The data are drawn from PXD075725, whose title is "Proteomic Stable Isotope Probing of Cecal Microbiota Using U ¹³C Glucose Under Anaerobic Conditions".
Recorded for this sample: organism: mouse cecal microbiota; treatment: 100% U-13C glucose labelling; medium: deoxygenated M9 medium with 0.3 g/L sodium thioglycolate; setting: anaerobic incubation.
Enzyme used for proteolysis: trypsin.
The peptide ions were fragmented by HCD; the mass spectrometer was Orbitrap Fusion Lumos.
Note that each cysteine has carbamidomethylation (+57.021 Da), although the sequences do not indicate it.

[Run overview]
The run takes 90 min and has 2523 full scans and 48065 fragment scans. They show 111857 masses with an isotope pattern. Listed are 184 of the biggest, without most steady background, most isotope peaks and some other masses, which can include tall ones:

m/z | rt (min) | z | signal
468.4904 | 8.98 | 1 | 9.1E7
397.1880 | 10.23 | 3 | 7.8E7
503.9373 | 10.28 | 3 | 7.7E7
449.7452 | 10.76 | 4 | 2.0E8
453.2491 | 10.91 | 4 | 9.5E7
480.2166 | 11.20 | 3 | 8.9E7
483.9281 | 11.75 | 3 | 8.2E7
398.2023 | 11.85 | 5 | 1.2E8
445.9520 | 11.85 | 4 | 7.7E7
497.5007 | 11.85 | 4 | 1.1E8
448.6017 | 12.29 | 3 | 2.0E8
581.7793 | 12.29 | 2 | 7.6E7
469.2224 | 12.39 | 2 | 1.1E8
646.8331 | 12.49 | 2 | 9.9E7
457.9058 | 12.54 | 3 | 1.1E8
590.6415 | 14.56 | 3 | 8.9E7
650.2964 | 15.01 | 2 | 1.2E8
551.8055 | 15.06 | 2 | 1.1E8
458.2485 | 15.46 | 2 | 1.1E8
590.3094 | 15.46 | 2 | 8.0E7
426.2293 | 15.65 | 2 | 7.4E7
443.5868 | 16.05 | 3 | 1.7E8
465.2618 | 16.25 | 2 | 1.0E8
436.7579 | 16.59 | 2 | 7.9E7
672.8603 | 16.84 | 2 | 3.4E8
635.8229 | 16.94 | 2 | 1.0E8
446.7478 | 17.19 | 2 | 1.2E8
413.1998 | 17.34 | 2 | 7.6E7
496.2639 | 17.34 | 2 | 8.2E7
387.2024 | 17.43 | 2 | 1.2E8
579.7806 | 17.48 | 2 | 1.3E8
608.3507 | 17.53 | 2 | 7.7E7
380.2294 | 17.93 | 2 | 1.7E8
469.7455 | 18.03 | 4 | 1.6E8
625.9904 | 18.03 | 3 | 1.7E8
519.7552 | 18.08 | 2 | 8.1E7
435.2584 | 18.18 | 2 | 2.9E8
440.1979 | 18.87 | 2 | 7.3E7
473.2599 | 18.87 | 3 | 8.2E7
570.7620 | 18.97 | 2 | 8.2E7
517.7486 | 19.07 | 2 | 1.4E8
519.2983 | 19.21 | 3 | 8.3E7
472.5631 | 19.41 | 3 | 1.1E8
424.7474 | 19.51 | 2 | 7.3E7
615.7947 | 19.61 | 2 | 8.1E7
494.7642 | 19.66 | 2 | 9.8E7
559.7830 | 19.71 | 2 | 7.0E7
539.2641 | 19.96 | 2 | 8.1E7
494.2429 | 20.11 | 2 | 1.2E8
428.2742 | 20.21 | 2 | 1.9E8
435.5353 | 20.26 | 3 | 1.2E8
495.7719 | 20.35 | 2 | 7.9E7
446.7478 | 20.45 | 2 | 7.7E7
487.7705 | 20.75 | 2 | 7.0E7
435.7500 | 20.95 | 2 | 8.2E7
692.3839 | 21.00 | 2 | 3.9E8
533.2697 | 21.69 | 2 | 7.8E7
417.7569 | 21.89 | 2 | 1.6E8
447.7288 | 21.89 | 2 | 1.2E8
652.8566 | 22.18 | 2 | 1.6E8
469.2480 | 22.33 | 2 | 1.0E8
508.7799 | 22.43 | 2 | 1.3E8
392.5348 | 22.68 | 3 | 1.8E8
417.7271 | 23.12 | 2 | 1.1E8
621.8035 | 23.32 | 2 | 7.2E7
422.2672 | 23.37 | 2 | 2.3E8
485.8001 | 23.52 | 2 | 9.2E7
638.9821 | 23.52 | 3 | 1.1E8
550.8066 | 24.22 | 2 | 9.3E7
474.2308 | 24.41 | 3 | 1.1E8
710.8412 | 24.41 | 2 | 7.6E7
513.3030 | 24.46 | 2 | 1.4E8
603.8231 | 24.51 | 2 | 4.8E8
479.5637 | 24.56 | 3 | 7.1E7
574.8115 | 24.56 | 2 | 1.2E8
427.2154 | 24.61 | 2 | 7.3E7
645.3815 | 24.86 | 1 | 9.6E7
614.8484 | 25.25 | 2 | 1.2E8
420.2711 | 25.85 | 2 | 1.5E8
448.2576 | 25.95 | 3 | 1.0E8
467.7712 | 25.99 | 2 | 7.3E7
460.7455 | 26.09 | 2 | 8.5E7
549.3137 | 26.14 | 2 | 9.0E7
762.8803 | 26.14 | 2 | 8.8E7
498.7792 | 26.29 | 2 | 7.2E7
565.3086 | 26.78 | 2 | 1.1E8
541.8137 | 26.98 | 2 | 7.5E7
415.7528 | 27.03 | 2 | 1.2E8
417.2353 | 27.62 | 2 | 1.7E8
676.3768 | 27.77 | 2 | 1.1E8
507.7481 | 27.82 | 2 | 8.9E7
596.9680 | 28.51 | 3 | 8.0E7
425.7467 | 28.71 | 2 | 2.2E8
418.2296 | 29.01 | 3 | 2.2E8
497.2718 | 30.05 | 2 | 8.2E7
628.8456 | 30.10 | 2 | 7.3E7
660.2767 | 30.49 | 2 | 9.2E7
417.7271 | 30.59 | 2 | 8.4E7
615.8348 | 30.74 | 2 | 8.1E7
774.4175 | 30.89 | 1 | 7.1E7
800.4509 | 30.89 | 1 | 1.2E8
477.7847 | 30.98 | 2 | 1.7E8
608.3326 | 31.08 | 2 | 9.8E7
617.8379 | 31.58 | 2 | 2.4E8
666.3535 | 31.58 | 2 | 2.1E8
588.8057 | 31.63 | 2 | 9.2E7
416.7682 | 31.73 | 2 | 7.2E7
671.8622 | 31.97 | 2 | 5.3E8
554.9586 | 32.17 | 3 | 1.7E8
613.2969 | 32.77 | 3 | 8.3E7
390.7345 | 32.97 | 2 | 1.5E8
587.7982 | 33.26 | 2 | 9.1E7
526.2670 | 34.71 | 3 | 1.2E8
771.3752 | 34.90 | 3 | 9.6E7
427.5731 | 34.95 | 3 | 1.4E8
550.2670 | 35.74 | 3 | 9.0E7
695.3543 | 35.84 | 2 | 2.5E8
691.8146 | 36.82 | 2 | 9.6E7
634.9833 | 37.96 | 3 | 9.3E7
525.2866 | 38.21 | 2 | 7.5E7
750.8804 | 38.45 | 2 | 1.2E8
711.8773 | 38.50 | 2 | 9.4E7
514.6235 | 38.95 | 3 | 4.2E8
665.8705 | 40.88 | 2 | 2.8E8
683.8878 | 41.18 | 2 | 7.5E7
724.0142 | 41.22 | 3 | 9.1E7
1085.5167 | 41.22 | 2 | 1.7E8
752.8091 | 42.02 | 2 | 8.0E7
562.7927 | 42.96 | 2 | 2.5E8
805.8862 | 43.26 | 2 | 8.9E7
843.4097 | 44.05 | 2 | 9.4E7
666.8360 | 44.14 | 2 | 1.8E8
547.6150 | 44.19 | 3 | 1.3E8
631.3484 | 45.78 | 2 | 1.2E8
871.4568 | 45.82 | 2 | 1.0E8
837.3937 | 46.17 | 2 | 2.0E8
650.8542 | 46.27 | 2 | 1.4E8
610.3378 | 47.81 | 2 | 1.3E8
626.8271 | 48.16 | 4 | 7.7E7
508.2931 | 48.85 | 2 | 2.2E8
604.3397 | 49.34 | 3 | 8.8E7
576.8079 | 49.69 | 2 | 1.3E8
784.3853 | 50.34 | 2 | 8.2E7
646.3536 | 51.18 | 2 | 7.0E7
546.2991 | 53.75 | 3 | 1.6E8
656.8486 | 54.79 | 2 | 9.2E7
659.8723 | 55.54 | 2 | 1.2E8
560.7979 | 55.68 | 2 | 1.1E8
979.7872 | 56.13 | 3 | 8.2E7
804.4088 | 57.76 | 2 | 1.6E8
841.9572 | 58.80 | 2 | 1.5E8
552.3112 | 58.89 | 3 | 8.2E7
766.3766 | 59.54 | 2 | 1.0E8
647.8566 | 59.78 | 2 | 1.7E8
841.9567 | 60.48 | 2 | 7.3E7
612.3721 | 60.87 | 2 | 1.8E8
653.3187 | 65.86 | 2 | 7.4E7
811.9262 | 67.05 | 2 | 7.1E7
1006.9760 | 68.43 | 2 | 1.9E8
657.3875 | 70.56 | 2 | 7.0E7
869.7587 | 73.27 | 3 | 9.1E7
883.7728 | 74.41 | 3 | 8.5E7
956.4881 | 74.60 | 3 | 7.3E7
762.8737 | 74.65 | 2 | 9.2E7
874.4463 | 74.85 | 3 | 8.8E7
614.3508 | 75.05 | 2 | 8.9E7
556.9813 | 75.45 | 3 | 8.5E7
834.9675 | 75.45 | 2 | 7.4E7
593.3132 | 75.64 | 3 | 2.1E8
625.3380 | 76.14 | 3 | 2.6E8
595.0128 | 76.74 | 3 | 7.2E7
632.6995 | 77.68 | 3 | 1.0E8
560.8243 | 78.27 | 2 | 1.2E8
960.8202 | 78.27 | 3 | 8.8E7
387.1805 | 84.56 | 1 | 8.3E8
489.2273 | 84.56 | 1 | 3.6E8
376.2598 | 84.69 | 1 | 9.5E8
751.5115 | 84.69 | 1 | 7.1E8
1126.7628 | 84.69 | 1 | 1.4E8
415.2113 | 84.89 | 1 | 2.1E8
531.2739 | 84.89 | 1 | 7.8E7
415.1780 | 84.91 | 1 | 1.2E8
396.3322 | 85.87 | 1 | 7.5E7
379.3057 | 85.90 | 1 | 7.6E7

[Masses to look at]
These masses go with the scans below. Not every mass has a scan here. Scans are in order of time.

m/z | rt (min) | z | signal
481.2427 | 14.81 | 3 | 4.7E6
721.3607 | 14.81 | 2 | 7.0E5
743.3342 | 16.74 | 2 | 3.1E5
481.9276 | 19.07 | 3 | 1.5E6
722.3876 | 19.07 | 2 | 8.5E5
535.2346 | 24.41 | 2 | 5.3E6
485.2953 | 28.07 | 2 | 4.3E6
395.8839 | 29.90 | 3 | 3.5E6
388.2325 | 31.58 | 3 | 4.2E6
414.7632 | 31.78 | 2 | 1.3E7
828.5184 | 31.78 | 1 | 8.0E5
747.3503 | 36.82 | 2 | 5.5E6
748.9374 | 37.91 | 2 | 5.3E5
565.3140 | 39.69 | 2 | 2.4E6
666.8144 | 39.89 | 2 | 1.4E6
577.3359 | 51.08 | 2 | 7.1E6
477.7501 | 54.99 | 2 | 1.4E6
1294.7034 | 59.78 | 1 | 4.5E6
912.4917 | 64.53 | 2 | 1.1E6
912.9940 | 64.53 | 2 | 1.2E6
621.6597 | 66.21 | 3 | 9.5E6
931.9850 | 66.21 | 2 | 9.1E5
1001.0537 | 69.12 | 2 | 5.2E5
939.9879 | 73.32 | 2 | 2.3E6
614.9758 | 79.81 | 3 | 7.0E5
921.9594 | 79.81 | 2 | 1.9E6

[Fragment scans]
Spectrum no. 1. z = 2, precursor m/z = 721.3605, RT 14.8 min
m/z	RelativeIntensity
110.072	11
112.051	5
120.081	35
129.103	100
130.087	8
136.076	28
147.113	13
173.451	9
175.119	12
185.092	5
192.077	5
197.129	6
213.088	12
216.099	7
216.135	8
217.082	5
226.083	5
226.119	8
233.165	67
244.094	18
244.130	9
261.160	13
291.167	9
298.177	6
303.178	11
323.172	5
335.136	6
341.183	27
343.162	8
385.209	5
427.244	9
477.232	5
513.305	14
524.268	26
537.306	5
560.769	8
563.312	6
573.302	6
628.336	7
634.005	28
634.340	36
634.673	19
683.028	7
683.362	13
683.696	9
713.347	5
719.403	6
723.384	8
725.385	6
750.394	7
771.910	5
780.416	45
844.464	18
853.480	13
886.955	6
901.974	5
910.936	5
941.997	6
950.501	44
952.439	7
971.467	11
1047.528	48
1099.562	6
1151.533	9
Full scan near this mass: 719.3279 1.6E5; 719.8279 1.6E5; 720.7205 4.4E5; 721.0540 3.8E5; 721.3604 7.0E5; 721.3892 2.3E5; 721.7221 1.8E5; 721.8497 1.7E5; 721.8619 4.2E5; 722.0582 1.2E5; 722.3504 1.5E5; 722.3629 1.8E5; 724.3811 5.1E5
Best candidate: NEVKWEMYSKK (prob. 0.90)
Fragment annotation: y1 (147.113); y7 (971.467); y8 (1099.562); b2 (244.094); b3 (343.162); y1-H2O (129.103); y1-NH3 (130.087); y7-H2O++ (477.232); b2-H2O (226.083); a2 (216.099); immonium Y (136.076)

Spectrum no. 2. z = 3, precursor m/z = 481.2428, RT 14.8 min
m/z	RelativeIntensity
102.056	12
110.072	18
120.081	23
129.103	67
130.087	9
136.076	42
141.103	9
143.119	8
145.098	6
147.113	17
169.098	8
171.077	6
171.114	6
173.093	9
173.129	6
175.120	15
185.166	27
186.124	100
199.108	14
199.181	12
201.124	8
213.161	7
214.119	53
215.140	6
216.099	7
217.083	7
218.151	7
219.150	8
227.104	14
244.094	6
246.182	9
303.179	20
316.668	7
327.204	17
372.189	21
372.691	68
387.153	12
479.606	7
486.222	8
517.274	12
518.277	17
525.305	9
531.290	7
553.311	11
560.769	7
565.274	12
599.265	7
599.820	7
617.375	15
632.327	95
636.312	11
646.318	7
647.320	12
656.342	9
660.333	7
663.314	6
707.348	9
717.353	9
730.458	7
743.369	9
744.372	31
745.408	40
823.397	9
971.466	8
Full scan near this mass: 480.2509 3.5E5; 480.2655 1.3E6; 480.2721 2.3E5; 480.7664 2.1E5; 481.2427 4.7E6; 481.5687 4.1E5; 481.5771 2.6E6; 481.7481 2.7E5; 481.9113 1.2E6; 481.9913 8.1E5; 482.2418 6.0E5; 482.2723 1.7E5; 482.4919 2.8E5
Same neutral mass as scan 1, in a different charge state and at about the same time. Recurring here: scan 1's b2, y1 and y7.
Best candidate: NEVKWEMYSKK (prob. 0.90)
Fragment annotation: y1 (147.113); y4 (525.305); y5 (656.342); y7 (971.466); y9++ (599.820); b2 (244.094); y1-H2O (129.103); y1-NH3 (130.087); a2 (216.099); immonium E (102.056); immonium Y (136.076)

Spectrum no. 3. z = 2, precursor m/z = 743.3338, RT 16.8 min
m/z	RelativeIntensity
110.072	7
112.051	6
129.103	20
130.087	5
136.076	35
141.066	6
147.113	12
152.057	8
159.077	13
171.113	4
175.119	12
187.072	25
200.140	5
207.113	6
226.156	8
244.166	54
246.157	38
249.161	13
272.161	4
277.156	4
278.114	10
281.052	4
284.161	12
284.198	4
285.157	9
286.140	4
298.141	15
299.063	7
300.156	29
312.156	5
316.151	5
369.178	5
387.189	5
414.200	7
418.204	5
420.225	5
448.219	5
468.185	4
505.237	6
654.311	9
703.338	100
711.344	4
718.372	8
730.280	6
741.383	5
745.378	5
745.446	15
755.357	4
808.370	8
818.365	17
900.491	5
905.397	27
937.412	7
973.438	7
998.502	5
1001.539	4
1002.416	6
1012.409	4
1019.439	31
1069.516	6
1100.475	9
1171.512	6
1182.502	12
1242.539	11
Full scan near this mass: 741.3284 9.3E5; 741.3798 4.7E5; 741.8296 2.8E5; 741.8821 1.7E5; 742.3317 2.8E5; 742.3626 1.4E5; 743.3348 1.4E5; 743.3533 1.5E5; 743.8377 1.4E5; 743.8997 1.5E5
Best candidate: no confident match

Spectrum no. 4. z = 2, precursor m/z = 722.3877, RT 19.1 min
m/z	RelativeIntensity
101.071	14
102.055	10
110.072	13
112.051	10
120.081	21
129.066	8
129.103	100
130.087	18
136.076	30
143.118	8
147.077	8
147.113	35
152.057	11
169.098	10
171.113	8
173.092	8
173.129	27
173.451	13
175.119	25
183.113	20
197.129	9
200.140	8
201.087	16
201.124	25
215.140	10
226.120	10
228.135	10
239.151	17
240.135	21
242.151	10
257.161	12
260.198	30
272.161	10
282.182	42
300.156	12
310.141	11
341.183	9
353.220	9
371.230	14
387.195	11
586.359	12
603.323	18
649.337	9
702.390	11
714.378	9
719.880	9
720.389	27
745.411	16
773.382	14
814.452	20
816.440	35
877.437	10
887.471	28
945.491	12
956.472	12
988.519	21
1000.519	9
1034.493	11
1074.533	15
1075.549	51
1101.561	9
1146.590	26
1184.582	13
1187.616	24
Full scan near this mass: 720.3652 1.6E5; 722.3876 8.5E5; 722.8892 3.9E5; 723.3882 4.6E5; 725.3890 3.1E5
Best candidate: KQLEEAGAEVELK (prob. 0.99)
Fragment annotation: y1 (147.113); y2 (260.198); y7 (745.411); y8 (816.440); y9 (945.491); y10 (1074.533); y11 (1187.616); b2 (257.161); b9 (956.472); b11 (1184.582); b12++ (649.337); y1-H2O (129.103); y1-NH3 (130.087); y3-H2O (371.230); b2-H2O (239.151); b2-NH3 (240.135); b3-NH3 (353.220); b6-H2O++ (341.183); int(AEV) (300.156); immonium Q (101.071); immonium E (102.055)

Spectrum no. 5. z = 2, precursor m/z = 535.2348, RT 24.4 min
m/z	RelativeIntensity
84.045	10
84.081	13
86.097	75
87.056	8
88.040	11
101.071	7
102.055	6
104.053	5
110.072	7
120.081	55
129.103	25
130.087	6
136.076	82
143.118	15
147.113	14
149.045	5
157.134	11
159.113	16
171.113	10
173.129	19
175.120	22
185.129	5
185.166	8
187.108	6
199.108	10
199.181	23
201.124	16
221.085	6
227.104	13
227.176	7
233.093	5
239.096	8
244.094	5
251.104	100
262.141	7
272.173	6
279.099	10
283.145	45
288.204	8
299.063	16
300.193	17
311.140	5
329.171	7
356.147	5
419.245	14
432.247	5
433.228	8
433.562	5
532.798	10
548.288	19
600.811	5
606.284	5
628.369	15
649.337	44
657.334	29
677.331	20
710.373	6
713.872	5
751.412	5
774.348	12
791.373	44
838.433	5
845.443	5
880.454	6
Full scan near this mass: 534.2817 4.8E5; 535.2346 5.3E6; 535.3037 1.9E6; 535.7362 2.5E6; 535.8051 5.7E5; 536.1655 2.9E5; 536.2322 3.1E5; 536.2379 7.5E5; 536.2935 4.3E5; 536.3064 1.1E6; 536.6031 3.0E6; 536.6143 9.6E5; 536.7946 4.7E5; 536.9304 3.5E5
Best candidate: DYNEEMLR (prob. 0.99)
Fragment annotation: y1 (175.120); y2 (288.204); y3 (419.245); y4 (548.288); y5 (677.331); y6 (791.373); b2 (279.099); y6-NH3 (774.348); a1 (88.040); a2 (251.104); int(NE) (244.094); immonium E-H2O (84.045); immonium L/I (86.097); immonium N (87.056); immonium E (102.055); immonium M (104.053); immonium Y (136.076)

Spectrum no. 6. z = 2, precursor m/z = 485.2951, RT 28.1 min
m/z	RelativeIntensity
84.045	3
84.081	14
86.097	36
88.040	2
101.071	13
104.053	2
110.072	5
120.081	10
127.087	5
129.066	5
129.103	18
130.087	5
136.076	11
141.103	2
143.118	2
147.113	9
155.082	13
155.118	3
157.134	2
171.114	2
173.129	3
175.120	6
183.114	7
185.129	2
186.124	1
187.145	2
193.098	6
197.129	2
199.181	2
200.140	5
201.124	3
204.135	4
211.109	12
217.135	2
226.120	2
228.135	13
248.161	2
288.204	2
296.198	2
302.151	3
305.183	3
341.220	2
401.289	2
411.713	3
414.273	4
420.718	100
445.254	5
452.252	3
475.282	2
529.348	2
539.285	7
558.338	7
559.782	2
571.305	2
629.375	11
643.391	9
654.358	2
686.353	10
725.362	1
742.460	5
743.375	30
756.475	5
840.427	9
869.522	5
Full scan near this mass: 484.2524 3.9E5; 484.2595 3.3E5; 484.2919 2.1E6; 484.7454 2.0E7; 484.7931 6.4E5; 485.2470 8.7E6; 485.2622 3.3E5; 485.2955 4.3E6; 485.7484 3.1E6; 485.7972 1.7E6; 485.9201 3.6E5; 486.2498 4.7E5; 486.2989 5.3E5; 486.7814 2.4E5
Best candidate: NILNNIIR (prob. 0.65)
Fragment annotation: y1 (175.120); y2 (288.204); y3 (401.289); y5 (629.375); y6 (742.460); b2 (228.135); b3 (341.220); b2-NH3 (211.109); a2 (200.140); immonium L/I (86.097)
Likely also present: GAPGFSFGTK (2+), giving b2 (129.066); y1 (147.113); b3 (226.120); y2 (248.161); y3 (305.183); y4 (452.252); y5 (539.285); y6 (686.353); y7 (743.375); y8 (840.427)

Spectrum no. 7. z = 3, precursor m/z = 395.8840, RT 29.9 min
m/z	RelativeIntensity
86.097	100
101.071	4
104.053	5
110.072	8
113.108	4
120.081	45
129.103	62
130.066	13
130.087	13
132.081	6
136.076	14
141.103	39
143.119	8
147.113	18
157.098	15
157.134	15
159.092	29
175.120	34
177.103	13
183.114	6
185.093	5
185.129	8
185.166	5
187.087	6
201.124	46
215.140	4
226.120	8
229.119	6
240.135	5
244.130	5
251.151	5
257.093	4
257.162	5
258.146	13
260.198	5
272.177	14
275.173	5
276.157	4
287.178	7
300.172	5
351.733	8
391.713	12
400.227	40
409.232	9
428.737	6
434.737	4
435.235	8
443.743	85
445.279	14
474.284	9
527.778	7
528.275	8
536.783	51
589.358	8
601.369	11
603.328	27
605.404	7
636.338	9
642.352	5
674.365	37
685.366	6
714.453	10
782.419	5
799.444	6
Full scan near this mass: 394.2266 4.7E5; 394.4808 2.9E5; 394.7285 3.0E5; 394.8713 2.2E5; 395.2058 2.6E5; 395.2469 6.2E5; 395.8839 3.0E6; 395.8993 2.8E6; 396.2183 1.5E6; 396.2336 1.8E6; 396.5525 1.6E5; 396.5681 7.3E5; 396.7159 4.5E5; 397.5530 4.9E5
Best candidate: IWSPEELRR (prob. 0.99)
Fragment annotation: y1 (175.120); y4++ (287.178); y6 (799.444); y6++ (400.227); y7++ (443.743); y8++ (536.783); b2 (300.172); y5-NH3 (685.366); y6-NH3 (782.419); y6-NH3++ (391.713); y7-H2O++ (434.737); y8-H2O++ (527.778); y8-NH3++ (528.275); a2 (272.177); int(SP-CO) (157.098); int(SP) (185.093); immonium L/I (86.097); immonium W (159.092)
Likely also present: DLDKLGVGLQK (3+), giving y1 (147.113); b2 (229.119); y2 (275.173); y4 (445.279); y6 (601.369); b6 (642.352); y7 (714.453)

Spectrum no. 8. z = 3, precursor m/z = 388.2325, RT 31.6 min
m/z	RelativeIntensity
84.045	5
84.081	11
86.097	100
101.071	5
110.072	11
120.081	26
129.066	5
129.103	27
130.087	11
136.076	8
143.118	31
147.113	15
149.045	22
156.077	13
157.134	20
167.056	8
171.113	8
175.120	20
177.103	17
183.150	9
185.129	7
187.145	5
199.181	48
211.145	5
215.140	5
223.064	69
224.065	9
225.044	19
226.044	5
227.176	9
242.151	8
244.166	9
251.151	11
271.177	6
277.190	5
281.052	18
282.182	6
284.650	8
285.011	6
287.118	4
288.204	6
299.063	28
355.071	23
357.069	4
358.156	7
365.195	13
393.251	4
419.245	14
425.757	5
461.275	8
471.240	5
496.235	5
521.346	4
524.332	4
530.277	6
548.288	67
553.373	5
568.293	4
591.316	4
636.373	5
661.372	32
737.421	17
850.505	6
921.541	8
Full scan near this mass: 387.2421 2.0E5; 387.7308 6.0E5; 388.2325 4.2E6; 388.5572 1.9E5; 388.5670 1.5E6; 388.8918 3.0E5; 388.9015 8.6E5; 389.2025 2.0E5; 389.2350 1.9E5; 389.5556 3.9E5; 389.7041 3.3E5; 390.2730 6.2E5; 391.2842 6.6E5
Best candidate: AVALAAKYDLK (prob. 0.40); else AGITEAVKVFK (prob. 0.25)
Fragment annotation, assuming the first: y1 (147.113); y6 (737.421); y8 (921.541); y8++ (461.275); b2 (171.113); b3 (242.151); y1-H2O (129.103); y1-NH3 (130.087); a2 (143.118); int(AAK) (271.177); immonium K-NH3 (84.081); immonium L/I (86.097); immonium Y (136.076)

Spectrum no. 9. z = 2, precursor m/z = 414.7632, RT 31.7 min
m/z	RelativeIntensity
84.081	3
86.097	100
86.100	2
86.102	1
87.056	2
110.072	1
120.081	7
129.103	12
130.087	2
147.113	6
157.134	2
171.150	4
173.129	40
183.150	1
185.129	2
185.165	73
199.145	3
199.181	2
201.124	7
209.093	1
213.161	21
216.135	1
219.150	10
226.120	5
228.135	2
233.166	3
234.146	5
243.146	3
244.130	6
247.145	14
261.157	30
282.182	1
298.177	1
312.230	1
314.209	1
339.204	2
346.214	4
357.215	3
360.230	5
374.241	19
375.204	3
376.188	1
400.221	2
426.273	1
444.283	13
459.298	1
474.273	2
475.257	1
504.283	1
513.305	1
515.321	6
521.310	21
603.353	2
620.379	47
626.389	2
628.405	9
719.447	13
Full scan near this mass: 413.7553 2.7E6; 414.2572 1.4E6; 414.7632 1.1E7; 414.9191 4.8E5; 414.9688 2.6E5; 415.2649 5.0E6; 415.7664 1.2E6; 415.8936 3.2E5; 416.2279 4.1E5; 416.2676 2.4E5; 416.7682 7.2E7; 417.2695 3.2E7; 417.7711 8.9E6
Best candidate: SLLAPLSK (prob. 0.95)
Fragment annotation: y1 (147.113); y2 (234.146); y4 (444.283); y5 (515.321); y6 (628.405); b2 (201.124); b3 (314.209); y1-H2O (129.103); y1-NH3 (130.087); y2-H2O (216.135); y4-H2O (426.273); a2 (173.129); int(LAP) (282.182); int(PLS) (298.177); immonium K-NH3 (84.081); immonium L/I (86.097)

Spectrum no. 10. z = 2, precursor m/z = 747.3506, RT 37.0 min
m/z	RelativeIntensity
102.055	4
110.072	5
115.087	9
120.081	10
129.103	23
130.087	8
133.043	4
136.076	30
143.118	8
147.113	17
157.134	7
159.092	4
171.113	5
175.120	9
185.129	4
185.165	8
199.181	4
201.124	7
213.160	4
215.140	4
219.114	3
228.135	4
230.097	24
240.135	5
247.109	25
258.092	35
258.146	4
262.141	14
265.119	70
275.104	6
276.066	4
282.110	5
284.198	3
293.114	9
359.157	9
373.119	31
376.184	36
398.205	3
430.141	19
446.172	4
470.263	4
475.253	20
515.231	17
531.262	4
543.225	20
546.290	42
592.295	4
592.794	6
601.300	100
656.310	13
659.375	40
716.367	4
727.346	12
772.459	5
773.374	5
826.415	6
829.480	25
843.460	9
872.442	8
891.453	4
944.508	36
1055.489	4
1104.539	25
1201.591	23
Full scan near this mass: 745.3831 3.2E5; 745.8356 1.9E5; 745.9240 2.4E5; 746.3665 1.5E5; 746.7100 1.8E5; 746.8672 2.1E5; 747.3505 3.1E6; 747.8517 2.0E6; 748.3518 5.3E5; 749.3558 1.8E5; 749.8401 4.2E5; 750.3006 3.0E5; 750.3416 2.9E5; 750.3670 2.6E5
Best candidate: EYPCDGIIAVNDK (prob. 0.99)
Fragment annotation: y1 (147.113); y2 (262.141); y3 (376.184); y4 (475.253); y5 (546.290); y6 (659.375); y7 (772.459); y8 (829.480); y9 (944.508); y10 (1104.539); y11 (1201.591); y11++ (601.300); b2 (293.114); y1-H2O (129.103); y1-NH3 (130.087); y3-NH3 (359.157); y11-H2O++ (592.295); b2-H2O (275.104); a1 (102.055); a2 (265.119); int(GI-CO) (143.118); int(IA-CO) (157.134); int(GI) (171.113); int(IA) (185.129); int(PC-CO) (230.097); int(PC) (258.092); int(CD) (276.066); int(GII) (284.198); int(PCD) (373.119); int(PCDG) (430.141); int(CDGI) (446.172); int(PCDGI) (543.225); int(PCDGII) (656.310); immonium C(cam) (133.043); immonium Y (136.076); y11-H2O++ isotope (592.794)

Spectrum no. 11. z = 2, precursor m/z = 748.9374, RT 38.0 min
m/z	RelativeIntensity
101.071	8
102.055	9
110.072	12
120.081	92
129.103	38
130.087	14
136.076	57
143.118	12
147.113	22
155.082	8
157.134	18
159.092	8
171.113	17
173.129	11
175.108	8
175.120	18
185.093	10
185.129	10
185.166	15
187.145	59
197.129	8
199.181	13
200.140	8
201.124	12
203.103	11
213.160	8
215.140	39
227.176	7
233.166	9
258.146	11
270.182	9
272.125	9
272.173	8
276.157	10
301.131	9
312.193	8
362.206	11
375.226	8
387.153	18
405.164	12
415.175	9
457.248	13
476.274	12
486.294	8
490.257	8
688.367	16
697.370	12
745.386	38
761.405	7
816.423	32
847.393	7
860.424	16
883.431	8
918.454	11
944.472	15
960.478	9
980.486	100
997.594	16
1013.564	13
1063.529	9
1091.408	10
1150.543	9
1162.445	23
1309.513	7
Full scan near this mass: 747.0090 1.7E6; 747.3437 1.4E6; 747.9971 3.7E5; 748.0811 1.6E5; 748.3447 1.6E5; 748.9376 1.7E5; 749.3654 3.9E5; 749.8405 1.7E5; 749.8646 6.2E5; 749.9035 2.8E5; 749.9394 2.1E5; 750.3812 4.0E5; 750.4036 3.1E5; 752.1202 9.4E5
Best candidate: no reliable match

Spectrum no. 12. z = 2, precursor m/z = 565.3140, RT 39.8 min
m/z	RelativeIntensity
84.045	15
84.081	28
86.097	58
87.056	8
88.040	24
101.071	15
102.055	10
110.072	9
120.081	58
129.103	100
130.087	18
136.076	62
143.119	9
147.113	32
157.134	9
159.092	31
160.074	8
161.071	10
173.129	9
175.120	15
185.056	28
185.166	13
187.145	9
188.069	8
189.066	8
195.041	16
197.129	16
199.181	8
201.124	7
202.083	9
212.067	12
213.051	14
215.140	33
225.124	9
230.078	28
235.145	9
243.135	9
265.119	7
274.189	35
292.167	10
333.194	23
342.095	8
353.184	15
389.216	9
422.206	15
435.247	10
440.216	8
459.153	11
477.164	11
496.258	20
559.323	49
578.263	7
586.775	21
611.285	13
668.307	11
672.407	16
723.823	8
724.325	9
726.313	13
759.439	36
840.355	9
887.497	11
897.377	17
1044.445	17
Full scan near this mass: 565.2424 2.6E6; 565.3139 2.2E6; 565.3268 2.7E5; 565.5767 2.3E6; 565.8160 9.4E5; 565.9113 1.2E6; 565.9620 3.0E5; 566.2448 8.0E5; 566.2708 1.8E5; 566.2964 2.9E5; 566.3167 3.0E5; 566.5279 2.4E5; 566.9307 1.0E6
Best candidate: ELQSLGLDVR (prob. 0.99)
Fragment annotation: y1 (175.120); y2 (274.189); y3 (389.216); y5 (559.323); y6 (672.407); y7 (759.439); y8 (887.497); b2 (243.135); y8-H2O++ (435.247); b2-H2O (225.124); b3-H2O (353.184); b4-H2O (440.216); a1 (102.055); a2 (215.140); immonium E-H2O (84.045); immonium L/I (86.097); immonium D (88.040); immonium Q (101.071)

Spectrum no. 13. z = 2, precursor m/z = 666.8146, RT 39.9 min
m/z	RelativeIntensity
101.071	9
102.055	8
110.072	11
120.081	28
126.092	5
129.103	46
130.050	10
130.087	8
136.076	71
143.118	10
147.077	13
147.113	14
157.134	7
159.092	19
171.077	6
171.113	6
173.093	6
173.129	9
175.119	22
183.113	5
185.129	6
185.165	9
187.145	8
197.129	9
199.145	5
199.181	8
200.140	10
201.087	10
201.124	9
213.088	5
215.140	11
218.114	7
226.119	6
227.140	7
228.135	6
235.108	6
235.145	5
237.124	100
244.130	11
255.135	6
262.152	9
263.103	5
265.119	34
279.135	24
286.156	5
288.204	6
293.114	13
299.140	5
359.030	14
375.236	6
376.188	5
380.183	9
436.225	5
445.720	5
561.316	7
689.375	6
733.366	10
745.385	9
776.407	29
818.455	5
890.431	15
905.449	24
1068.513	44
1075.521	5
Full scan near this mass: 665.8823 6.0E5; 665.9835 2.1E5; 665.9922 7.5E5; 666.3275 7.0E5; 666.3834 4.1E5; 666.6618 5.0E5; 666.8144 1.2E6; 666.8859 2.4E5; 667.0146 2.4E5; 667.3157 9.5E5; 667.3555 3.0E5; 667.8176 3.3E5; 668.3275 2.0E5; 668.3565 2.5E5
Best candidate: TYYESQWLSR (prob. 0.99)
Fragment annotation: y1 (175.119); y2 (262.152); y3 (375.236); y4 (561.316); y5 (689.375); y6 (776.407); y7 (905.449); y8 (1068.513); b2 (265.119); a2 (237.124); int(LS-CO) (173.129); int(LS-H2O) (183.113); int(LS) (201.124); int(YE) (293.114); immonium Q (101.071); immonium E (102.055); immonium Y (136.076); immonium W (159.092)

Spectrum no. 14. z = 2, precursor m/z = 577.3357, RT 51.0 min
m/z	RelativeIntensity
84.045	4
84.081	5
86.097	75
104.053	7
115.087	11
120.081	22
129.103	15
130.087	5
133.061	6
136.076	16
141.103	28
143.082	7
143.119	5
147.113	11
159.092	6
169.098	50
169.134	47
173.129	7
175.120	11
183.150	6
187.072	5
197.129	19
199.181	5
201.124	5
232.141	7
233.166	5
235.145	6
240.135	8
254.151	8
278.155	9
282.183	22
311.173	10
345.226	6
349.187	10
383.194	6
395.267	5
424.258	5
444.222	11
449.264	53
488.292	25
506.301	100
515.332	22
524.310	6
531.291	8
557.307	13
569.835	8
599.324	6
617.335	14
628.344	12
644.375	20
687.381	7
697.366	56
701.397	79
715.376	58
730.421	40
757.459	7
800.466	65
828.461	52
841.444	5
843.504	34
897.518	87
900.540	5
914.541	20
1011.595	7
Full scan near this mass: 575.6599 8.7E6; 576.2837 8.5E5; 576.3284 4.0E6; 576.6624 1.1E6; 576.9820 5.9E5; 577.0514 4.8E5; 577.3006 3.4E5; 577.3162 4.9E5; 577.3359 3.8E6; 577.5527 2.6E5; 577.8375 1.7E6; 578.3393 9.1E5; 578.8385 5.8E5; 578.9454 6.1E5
Best candidate: AAPALLEPIMK (prob. 0.99)
Fragment annotation: y1 (147.113); y2 (278.155); y4 (488.292); y5 (617.335); y6 (730.421); y7 (843.504); y8 (914.541); y9 (1011.595); y9++ (506.301); b2 (143.082); b3 (240.135); b4 (311.173); b5 (424.258); y1-H2O (129.103); y1-NH3 (130.087); y5-H2O (599.324); y8-NH3 (897.518); y8-NH3++ (449.264); a2 (115.087); int(AP-CO) (141.103); int(AP) (169.098); int(PAL) (282.183); int(PALL) (395.267); int(PALLE) (524.310); immonium E-H2O (84.045); immonium K-NH3 (84.081); immonium L/I (86.097); immonium M (104.053)

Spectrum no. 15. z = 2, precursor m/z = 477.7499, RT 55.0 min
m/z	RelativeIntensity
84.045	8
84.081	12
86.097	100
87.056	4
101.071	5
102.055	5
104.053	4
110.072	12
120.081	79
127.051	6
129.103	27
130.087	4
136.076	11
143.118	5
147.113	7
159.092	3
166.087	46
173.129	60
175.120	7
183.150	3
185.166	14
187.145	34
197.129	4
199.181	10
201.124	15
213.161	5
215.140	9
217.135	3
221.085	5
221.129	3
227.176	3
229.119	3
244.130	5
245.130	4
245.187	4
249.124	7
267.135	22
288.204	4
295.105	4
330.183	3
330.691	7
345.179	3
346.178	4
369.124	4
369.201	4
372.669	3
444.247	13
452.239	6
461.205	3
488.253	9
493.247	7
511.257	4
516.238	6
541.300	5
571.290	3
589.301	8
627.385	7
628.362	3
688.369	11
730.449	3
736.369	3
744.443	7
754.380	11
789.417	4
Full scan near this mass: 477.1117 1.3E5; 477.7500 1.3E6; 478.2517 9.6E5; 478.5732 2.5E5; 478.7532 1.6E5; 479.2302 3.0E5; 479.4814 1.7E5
Best candidate: SIKDPFTF (prob. 0.95)
Fragment annotation: y1 (166.087); y2 (267.135); y4 (511.257); y6 (754.380); b2 (201.124); b4 (444.247); b5 (541.300); b6 (688.369); b7 (789.417); y2-H2O (249.124); y4-H2O (493.247); y6-H2O (736.369); a2 (173.129); int(PF-CO) (217.135); int(KD) (244.130); int(PF) (245.130); int(PFT) (346.178); int(DPFT) (461.205); int(KDPF) (488.253); immonium K-NH3 (84.081); immonium L/I (86.097); immonium F (120.081)

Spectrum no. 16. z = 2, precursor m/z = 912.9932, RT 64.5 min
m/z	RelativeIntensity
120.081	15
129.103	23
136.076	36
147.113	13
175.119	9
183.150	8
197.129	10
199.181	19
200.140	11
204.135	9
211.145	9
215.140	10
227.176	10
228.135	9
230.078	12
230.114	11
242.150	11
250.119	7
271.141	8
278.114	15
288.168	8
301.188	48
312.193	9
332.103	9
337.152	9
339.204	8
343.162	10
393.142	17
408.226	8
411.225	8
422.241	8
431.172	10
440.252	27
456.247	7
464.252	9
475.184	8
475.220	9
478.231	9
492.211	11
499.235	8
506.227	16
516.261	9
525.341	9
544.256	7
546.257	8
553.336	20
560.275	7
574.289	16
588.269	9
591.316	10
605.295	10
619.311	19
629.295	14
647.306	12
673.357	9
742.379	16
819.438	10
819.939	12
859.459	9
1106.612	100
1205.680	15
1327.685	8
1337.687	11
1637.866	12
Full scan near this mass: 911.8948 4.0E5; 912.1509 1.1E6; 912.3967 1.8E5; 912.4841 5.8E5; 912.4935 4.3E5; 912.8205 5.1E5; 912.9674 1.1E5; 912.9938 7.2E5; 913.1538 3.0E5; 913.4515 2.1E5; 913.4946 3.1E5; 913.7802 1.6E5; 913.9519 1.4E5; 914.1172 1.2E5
Best candidate: ILDNYVPVYDATIVTK as its M+1 isotope (prob. 0.80)
Fragment annotation: y1 (147.113); y10 (1106.612); y11 (1205.680); b2 (227.176); b4 (456.247); b5 (619.311); y1-H2O (129.103); a2 (199.181); a5 (591.316); int(LDN) (343.162); int(DNY) (393.142); int(PVYD) (475.220); int(DNYV) (492.211); int(LDNY) (506.227); int(PVYDA) (546.257); int(PVYDAT) (647.306); immonium Y (136.076)

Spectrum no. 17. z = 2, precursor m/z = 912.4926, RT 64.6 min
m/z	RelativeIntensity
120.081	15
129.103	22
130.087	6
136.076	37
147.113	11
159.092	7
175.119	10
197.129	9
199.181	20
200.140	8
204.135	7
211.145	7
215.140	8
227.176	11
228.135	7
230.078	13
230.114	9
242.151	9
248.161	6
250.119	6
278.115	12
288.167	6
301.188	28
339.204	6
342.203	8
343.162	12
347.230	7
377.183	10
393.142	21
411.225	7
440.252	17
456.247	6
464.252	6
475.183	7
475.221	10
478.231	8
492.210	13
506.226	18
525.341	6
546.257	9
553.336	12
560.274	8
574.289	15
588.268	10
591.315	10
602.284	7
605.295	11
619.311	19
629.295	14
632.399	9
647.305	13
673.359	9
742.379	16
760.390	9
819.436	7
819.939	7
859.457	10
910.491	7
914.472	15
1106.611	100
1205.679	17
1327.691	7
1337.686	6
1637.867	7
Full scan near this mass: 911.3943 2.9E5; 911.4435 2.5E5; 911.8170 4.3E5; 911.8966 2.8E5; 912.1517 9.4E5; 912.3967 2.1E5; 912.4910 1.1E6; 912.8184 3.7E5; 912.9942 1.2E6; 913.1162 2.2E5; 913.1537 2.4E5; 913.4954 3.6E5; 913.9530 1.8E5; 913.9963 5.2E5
Best candidate: ILDNYVPVYDATIVTK (prob. 0.99)
Fragment annotation: y1 (147.113); y2 (248.161); y3 (347.230); y6 (632.399); y8 (910.491); y10 (1106.611); y11 (1205.679); b2 (227.176); b3 (342.203); b4 (456.247); b5 (619.311); y1-H2O (129.103); y1-NH3 (130.087); b5-NH3 (602.284); a2 (199.181); a5 (591.315); int(LDN) (343.162); int(NYV) (377.183); int(DNY) (393.142); int(PVYD) (475.221); int(DNYV) (492.210); int(LDNY) (506.226); int(PVYDA) (546.257); int(PVYDAT) (647.305); immonium Y (136.076)

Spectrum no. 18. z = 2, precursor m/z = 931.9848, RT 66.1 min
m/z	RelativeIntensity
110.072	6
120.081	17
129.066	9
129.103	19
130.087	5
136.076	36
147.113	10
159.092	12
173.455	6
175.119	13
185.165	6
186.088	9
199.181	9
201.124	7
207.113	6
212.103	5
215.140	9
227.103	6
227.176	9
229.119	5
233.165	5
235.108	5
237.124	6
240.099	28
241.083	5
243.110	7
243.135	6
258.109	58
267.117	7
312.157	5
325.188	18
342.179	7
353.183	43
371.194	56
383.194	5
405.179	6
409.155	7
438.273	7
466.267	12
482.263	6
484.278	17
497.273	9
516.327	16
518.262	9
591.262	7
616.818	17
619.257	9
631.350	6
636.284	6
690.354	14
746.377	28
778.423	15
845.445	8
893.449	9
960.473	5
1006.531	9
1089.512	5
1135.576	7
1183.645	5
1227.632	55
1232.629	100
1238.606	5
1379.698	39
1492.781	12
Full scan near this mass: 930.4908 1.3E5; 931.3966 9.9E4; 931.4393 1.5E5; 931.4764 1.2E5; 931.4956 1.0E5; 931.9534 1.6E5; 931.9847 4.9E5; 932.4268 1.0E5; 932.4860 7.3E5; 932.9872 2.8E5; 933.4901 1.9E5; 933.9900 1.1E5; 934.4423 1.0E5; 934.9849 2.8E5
Best candidate: EQIIFPEIDFDKVNR (prob. 0.99)
Fragment annotation: y1 (175.119); y4 (516.327); y6 (778.423); y7 (893.449); y8 (1006.531); y9 (1135.576); y10++ (616.818); y11 (1379.698); y11++ (690.354); y12 (1492.781); b2 (258.109); b3 (371.194); b4 (484.278); b5 (631.350); b10 (1232.629); b2-H2O (240.099); b2-NH3 (241.083); b3-H2O (353.183); b4-H2O (466.267); int(II-CO) (199.181); int(ID-CO) (201.124); int(EI-CO) (215.140); int(PE) (227.103); int(II) (227.176); int(ID) (229.119); int(EI) (243.135); immonium F (120.081)

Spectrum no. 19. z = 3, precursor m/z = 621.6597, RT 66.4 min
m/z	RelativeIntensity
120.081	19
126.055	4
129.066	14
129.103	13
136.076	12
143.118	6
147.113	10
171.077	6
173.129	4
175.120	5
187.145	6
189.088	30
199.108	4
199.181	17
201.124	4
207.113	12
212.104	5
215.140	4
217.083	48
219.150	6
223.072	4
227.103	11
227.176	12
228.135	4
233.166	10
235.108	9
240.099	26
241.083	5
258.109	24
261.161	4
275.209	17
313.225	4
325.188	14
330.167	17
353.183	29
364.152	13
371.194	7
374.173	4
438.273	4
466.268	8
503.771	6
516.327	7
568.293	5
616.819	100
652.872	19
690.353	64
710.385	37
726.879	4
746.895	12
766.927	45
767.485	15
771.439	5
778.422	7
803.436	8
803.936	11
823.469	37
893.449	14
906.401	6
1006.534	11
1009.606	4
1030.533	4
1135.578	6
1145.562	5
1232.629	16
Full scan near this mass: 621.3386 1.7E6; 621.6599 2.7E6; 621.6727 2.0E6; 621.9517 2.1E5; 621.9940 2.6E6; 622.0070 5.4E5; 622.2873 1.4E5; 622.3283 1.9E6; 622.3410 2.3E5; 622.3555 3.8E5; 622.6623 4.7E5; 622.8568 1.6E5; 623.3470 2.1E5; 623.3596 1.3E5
The same neutral mass as scan 18, in a different charge state and at about the same time. Shared peaks include scan 18's y1, y4, y6, y7, y8, y9, y10++ and y11++.
Best candidate: EQIIFPEIDFDKVNR (prob. 0.99)
Fragment annotation: y1 (175.120); y4 (516.327); y6 (778.422); y7 (893.449); y8 (1006.534); y8++ (503.771); y9 (1135.578); y9++ (568.293); y10++ (616.819); y11++ (690.353); y12++ (746.895); y13++ (803.436); b2 (258.109); b3 (371.194); b10 (1232.629); b2-H2O (240.099); b2-NH3 (241.083); b3-H2O (353.183); b4-H2O (466.268); b6-H2O (710.385); int(PE-CO) (199.108); int(II-CO) (199.181); int(PE) (227.103); int(II) (227.176); int(IF-CO) (233.166); int(IF) (261.161); int(FPE) (374.173); immonium F (120.081); y13++ isotope (803.936)

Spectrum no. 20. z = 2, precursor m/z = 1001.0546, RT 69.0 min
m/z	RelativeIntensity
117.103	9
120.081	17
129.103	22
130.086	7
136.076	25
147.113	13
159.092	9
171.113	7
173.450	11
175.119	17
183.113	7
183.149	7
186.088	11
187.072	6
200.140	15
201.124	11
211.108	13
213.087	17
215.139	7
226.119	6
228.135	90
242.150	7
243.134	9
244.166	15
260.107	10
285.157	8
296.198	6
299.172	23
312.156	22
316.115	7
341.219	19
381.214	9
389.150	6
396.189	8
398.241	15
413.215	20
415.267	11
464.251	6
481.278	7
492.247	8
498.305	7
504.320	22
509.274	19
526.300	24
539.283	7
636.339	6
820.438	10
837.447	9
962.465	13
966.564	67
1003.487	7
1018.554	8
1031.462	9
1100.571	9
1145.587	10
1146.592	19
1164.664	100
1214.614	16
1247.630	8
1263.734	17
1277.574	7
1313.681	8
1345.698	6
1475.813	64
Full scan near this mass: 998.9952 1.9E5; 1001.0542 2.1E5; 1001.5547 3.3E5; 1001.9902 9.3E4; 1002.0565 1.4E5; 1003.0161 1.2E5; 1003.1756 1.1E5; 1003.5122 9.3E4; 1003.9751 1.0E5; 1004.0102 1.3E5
Best candidate: LNIGQPDVPTPPQALEALK (prob. 0.90)
Fragment annotation: y1 (147.113); y9 (966.564); y11 (1164.664); y12 (1263.734); y14 (1475.813); b2 (228.135); b3 (341.219); b4 (398.241); b5 (526.300); b8 (837.447); y1-H2O (129.103); y1-NH3 (130.086); b2-NH3 (211.108); b4-NH3 (381.214); b5-NH3 (509.274); a2 (200.140); a5 (498.305); int(IG) (171.113); int(GQ) (186.088); int(PD) (213.087); int(LE-CO) (215.139); int(QP) (226.119); int(LE) (243.134); int(NIG) (285.157); int(IGQ) (299.172); int(PDV) (312.156); int(NIGQ) (413.215); int(PQALE) (539.283); int(PPQALE) (636.339)

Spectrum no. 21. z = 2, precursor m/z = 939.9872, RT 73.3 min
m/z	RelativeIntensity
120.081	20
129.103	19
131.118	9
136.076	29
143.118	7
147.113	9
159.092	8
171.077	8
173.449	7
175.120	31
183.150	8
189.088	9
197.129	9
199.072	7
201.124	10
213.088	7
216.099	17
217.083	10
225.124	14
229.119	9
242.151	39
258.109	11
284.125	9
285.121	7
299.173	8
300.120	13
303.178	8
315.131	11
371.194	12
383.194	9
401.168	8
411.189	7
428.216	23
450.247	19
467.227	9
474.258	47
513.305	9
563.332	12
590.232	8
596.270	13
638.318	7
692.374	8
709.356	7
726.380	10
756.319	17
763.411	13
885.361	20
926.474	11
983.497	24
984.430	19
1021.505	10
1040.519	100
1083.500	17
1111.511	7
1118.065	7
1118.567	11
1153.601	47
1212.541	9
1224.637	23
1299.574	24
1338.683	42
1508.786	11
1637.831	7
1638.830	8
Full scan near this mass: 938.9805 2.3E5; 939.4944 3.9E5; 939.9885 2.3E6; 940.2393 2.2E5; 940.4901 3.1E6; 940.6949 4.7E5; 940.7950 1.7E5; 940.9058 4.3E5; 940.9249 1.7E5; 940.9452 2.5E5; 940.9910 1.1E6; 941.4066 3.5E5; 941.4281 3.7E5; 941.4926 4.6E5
Best candidate: IQEGVNALAGYAEIFQR (prob. 0.99)
Fragment annotation: y1 (175.120); y2 (303.178); y3 (450.247); y4 (563.332); y5 (692.374); y6 (763.411); y7 (926.474); y8 (983.497); y13++ (726.380); y14 (1508.786); y15 (1637.831); b2 (242.151); b3 (371.194); b4 (428.216); b2-NH3 (225.124); b4-NH3 (411.189); int(NAL) (299.173); int(QEG) (315.131); immonium F (120.081); immonium Y (136.076); y15 isotope (1638.830)

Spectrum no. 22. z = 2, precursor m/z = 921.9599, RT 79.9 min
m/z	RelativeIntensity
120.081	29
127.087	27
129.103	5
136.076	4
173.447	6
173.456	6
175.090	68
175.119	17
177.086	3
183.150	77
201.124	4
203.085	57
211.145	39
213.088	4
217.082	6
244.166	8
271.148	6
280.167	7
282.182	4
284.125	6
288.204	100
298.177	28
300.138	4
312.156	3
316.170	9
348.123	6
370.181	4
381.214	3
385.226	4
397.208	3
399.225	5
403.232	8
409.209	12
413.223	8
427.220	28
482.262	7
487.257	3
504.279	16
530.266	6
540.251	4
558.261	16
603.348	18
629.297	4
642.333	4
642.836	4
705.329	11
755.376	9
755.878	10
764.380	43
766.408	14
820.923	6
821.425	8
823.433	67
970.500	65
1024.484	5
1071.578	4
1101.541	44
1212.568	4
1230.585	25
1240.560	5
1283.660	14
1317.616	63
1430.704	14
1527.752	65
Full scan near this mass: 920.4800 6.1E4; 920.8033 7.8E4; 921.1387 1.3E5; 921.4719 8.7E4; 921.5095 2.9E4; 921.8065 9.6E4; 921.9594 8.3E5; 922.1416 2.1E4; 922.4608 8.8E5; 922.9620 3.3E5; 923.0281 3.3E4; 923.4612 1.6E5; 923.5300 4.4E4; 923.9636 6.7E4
Best candidate: AMIPLSEMFGYVTDLR (prob. 0.99)
Fragment annotation: y1 (175.119); y2 (288.204); y3 (403.232); y4 (504.279); y5 (603.348); y6 (766.408); y7 (823.433); y8 (970.500); y9 (1101.541); y10 (1230.585); y11 (1317.616); y12 (1430.704); y13 (1527.752); y13++ (764.380); y14++ (820.923); b2 (203.085); b3 (316.170); b4 (413.223); y4-NH3 (487.257); y10-H2O (1212.568); y13-H2O++ (755.376); a2 (175.090); a4 (385.226); int(IP-CO) (183.150); int(LS) (201.124); int(IP) (211.145); int(SE) (217.082); int(PLS-H2O) (280.167); int(PLS) (298.177); int(SEM) (348.123); int(PLSE) (427.220); int(PLSEM) (558.261); int(PLSEMF) (705.329); immonium F (120.081); immonium Y (136.076); y13-H2O++ isotope (755.878); y14++ isotope (821.425)

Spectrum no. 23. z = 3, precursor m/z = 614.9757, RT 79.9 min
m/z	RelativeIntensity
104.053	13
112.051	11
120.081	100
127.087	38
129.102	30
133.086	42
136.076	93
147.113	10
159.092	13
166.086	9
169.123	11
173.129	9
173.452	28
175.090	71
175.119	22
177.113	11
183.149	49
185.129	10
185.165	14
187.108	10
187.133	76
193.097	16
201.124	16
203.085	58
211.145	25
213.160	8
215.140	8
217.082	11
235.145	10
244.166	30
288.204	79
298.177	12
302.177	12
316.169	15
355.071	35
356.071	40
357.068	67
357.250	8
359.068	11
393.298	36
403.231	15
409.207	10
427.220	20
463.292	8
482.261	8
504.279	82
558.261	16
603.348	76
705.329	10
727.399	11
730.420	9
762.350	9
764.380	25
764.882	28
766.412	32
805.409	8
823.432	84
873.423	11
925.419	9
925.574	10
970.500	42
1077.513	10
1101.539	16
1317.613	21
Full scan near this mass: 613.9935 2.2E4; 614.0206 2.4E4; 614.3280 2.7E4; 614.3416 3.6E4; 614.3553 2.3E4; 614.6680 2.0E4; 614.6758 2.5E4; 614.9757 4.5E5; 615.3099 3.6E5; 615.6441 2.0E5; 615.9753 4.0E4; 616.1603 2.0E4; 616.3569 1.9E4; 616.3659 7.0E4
Same neutral mass as scan 22, in a different charge state and at about the same time. The peaks in common include scan 22's y4, y5, y6, y7, y8, y9, y11 and y13++.
Best candidate: AMIPLSEMFGYVTDLR (prob. 0.99)
Fragment annotation: y1 (175.119); y2 (288.204); y3 (403.231); y4 (504.279); y5 (603.348); y5++ (302.177); y6 (766.412); y7 (823.432); y8 (970.500); y9 (1101.539); y11 (1317.613); y13++ (764.380); b2 (203.085); b3 (316.169); b8 (873.423); b10 (1077.513); a2 (175.090); int(LS-CO) (173.129); int(IP-CO) (183.149); int(LS) (201.124); int(IP) (211.145); int(SE) (217.082); int(PLS) (298.177); int(PLSE) (427.220); int(PLSEM) (558.261); int(PLSEMF) (705.329); immonium M (104.053); immonium F (120.081); immonium Y (136.076); y13++ isotope (764.882)

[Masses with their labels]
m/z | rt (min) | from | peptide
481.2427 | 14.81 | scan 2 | NEVKWEMYSKK
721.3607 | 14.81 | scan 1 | NEVKWEMYSKK
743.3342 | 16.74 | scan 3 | no label
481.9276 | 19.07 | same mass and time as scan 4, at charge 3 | KQLEEAGAEVELK
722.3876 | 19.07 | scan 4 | KQLEEAGAEVELK
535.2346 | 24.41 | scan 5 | DYNEEMLR
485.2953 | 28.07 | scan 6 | NILNNIIR (uncertain)
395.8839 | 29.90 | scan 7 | IWSPEELRR
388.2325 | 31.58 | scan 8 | AVALAAKYDLK (only a guess)
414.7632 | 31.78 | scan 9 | SLLAPLSK
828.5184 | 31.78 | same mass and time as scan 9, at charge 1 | SLLAPLSK
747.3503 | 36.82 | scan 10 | EYPCDGIIAVNDK
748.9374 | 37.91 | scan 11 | no label
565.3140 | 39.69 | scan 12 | ELQSLGLDVR
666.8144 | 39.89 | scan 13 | TYYESQWLSR
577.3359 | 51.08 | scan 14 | AAPALLEPIMK
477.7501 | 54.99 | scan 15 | SIKDPFTF
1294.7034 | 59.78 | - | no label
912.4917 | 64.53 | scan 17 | ILDNYVPVYDATIVTK
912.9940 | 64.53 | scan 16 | ILDNYVPVYDATIVTK as its M+1 isotope (uncertain)
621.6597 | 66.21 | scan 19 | EQIIFPEIDFDKVNR
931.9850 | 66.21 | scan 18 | EQIIFPEIDFDKVNR
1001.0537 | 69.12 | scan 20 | LNIGQPDVPTPPQALEALK
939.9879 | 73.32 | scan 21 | IQEGVNALAGYAEIFQR
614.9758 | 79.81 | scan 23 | AMIPLSEMFGYVTDLR
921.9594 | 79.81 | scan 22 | AMIPLSEMFGYVTDLR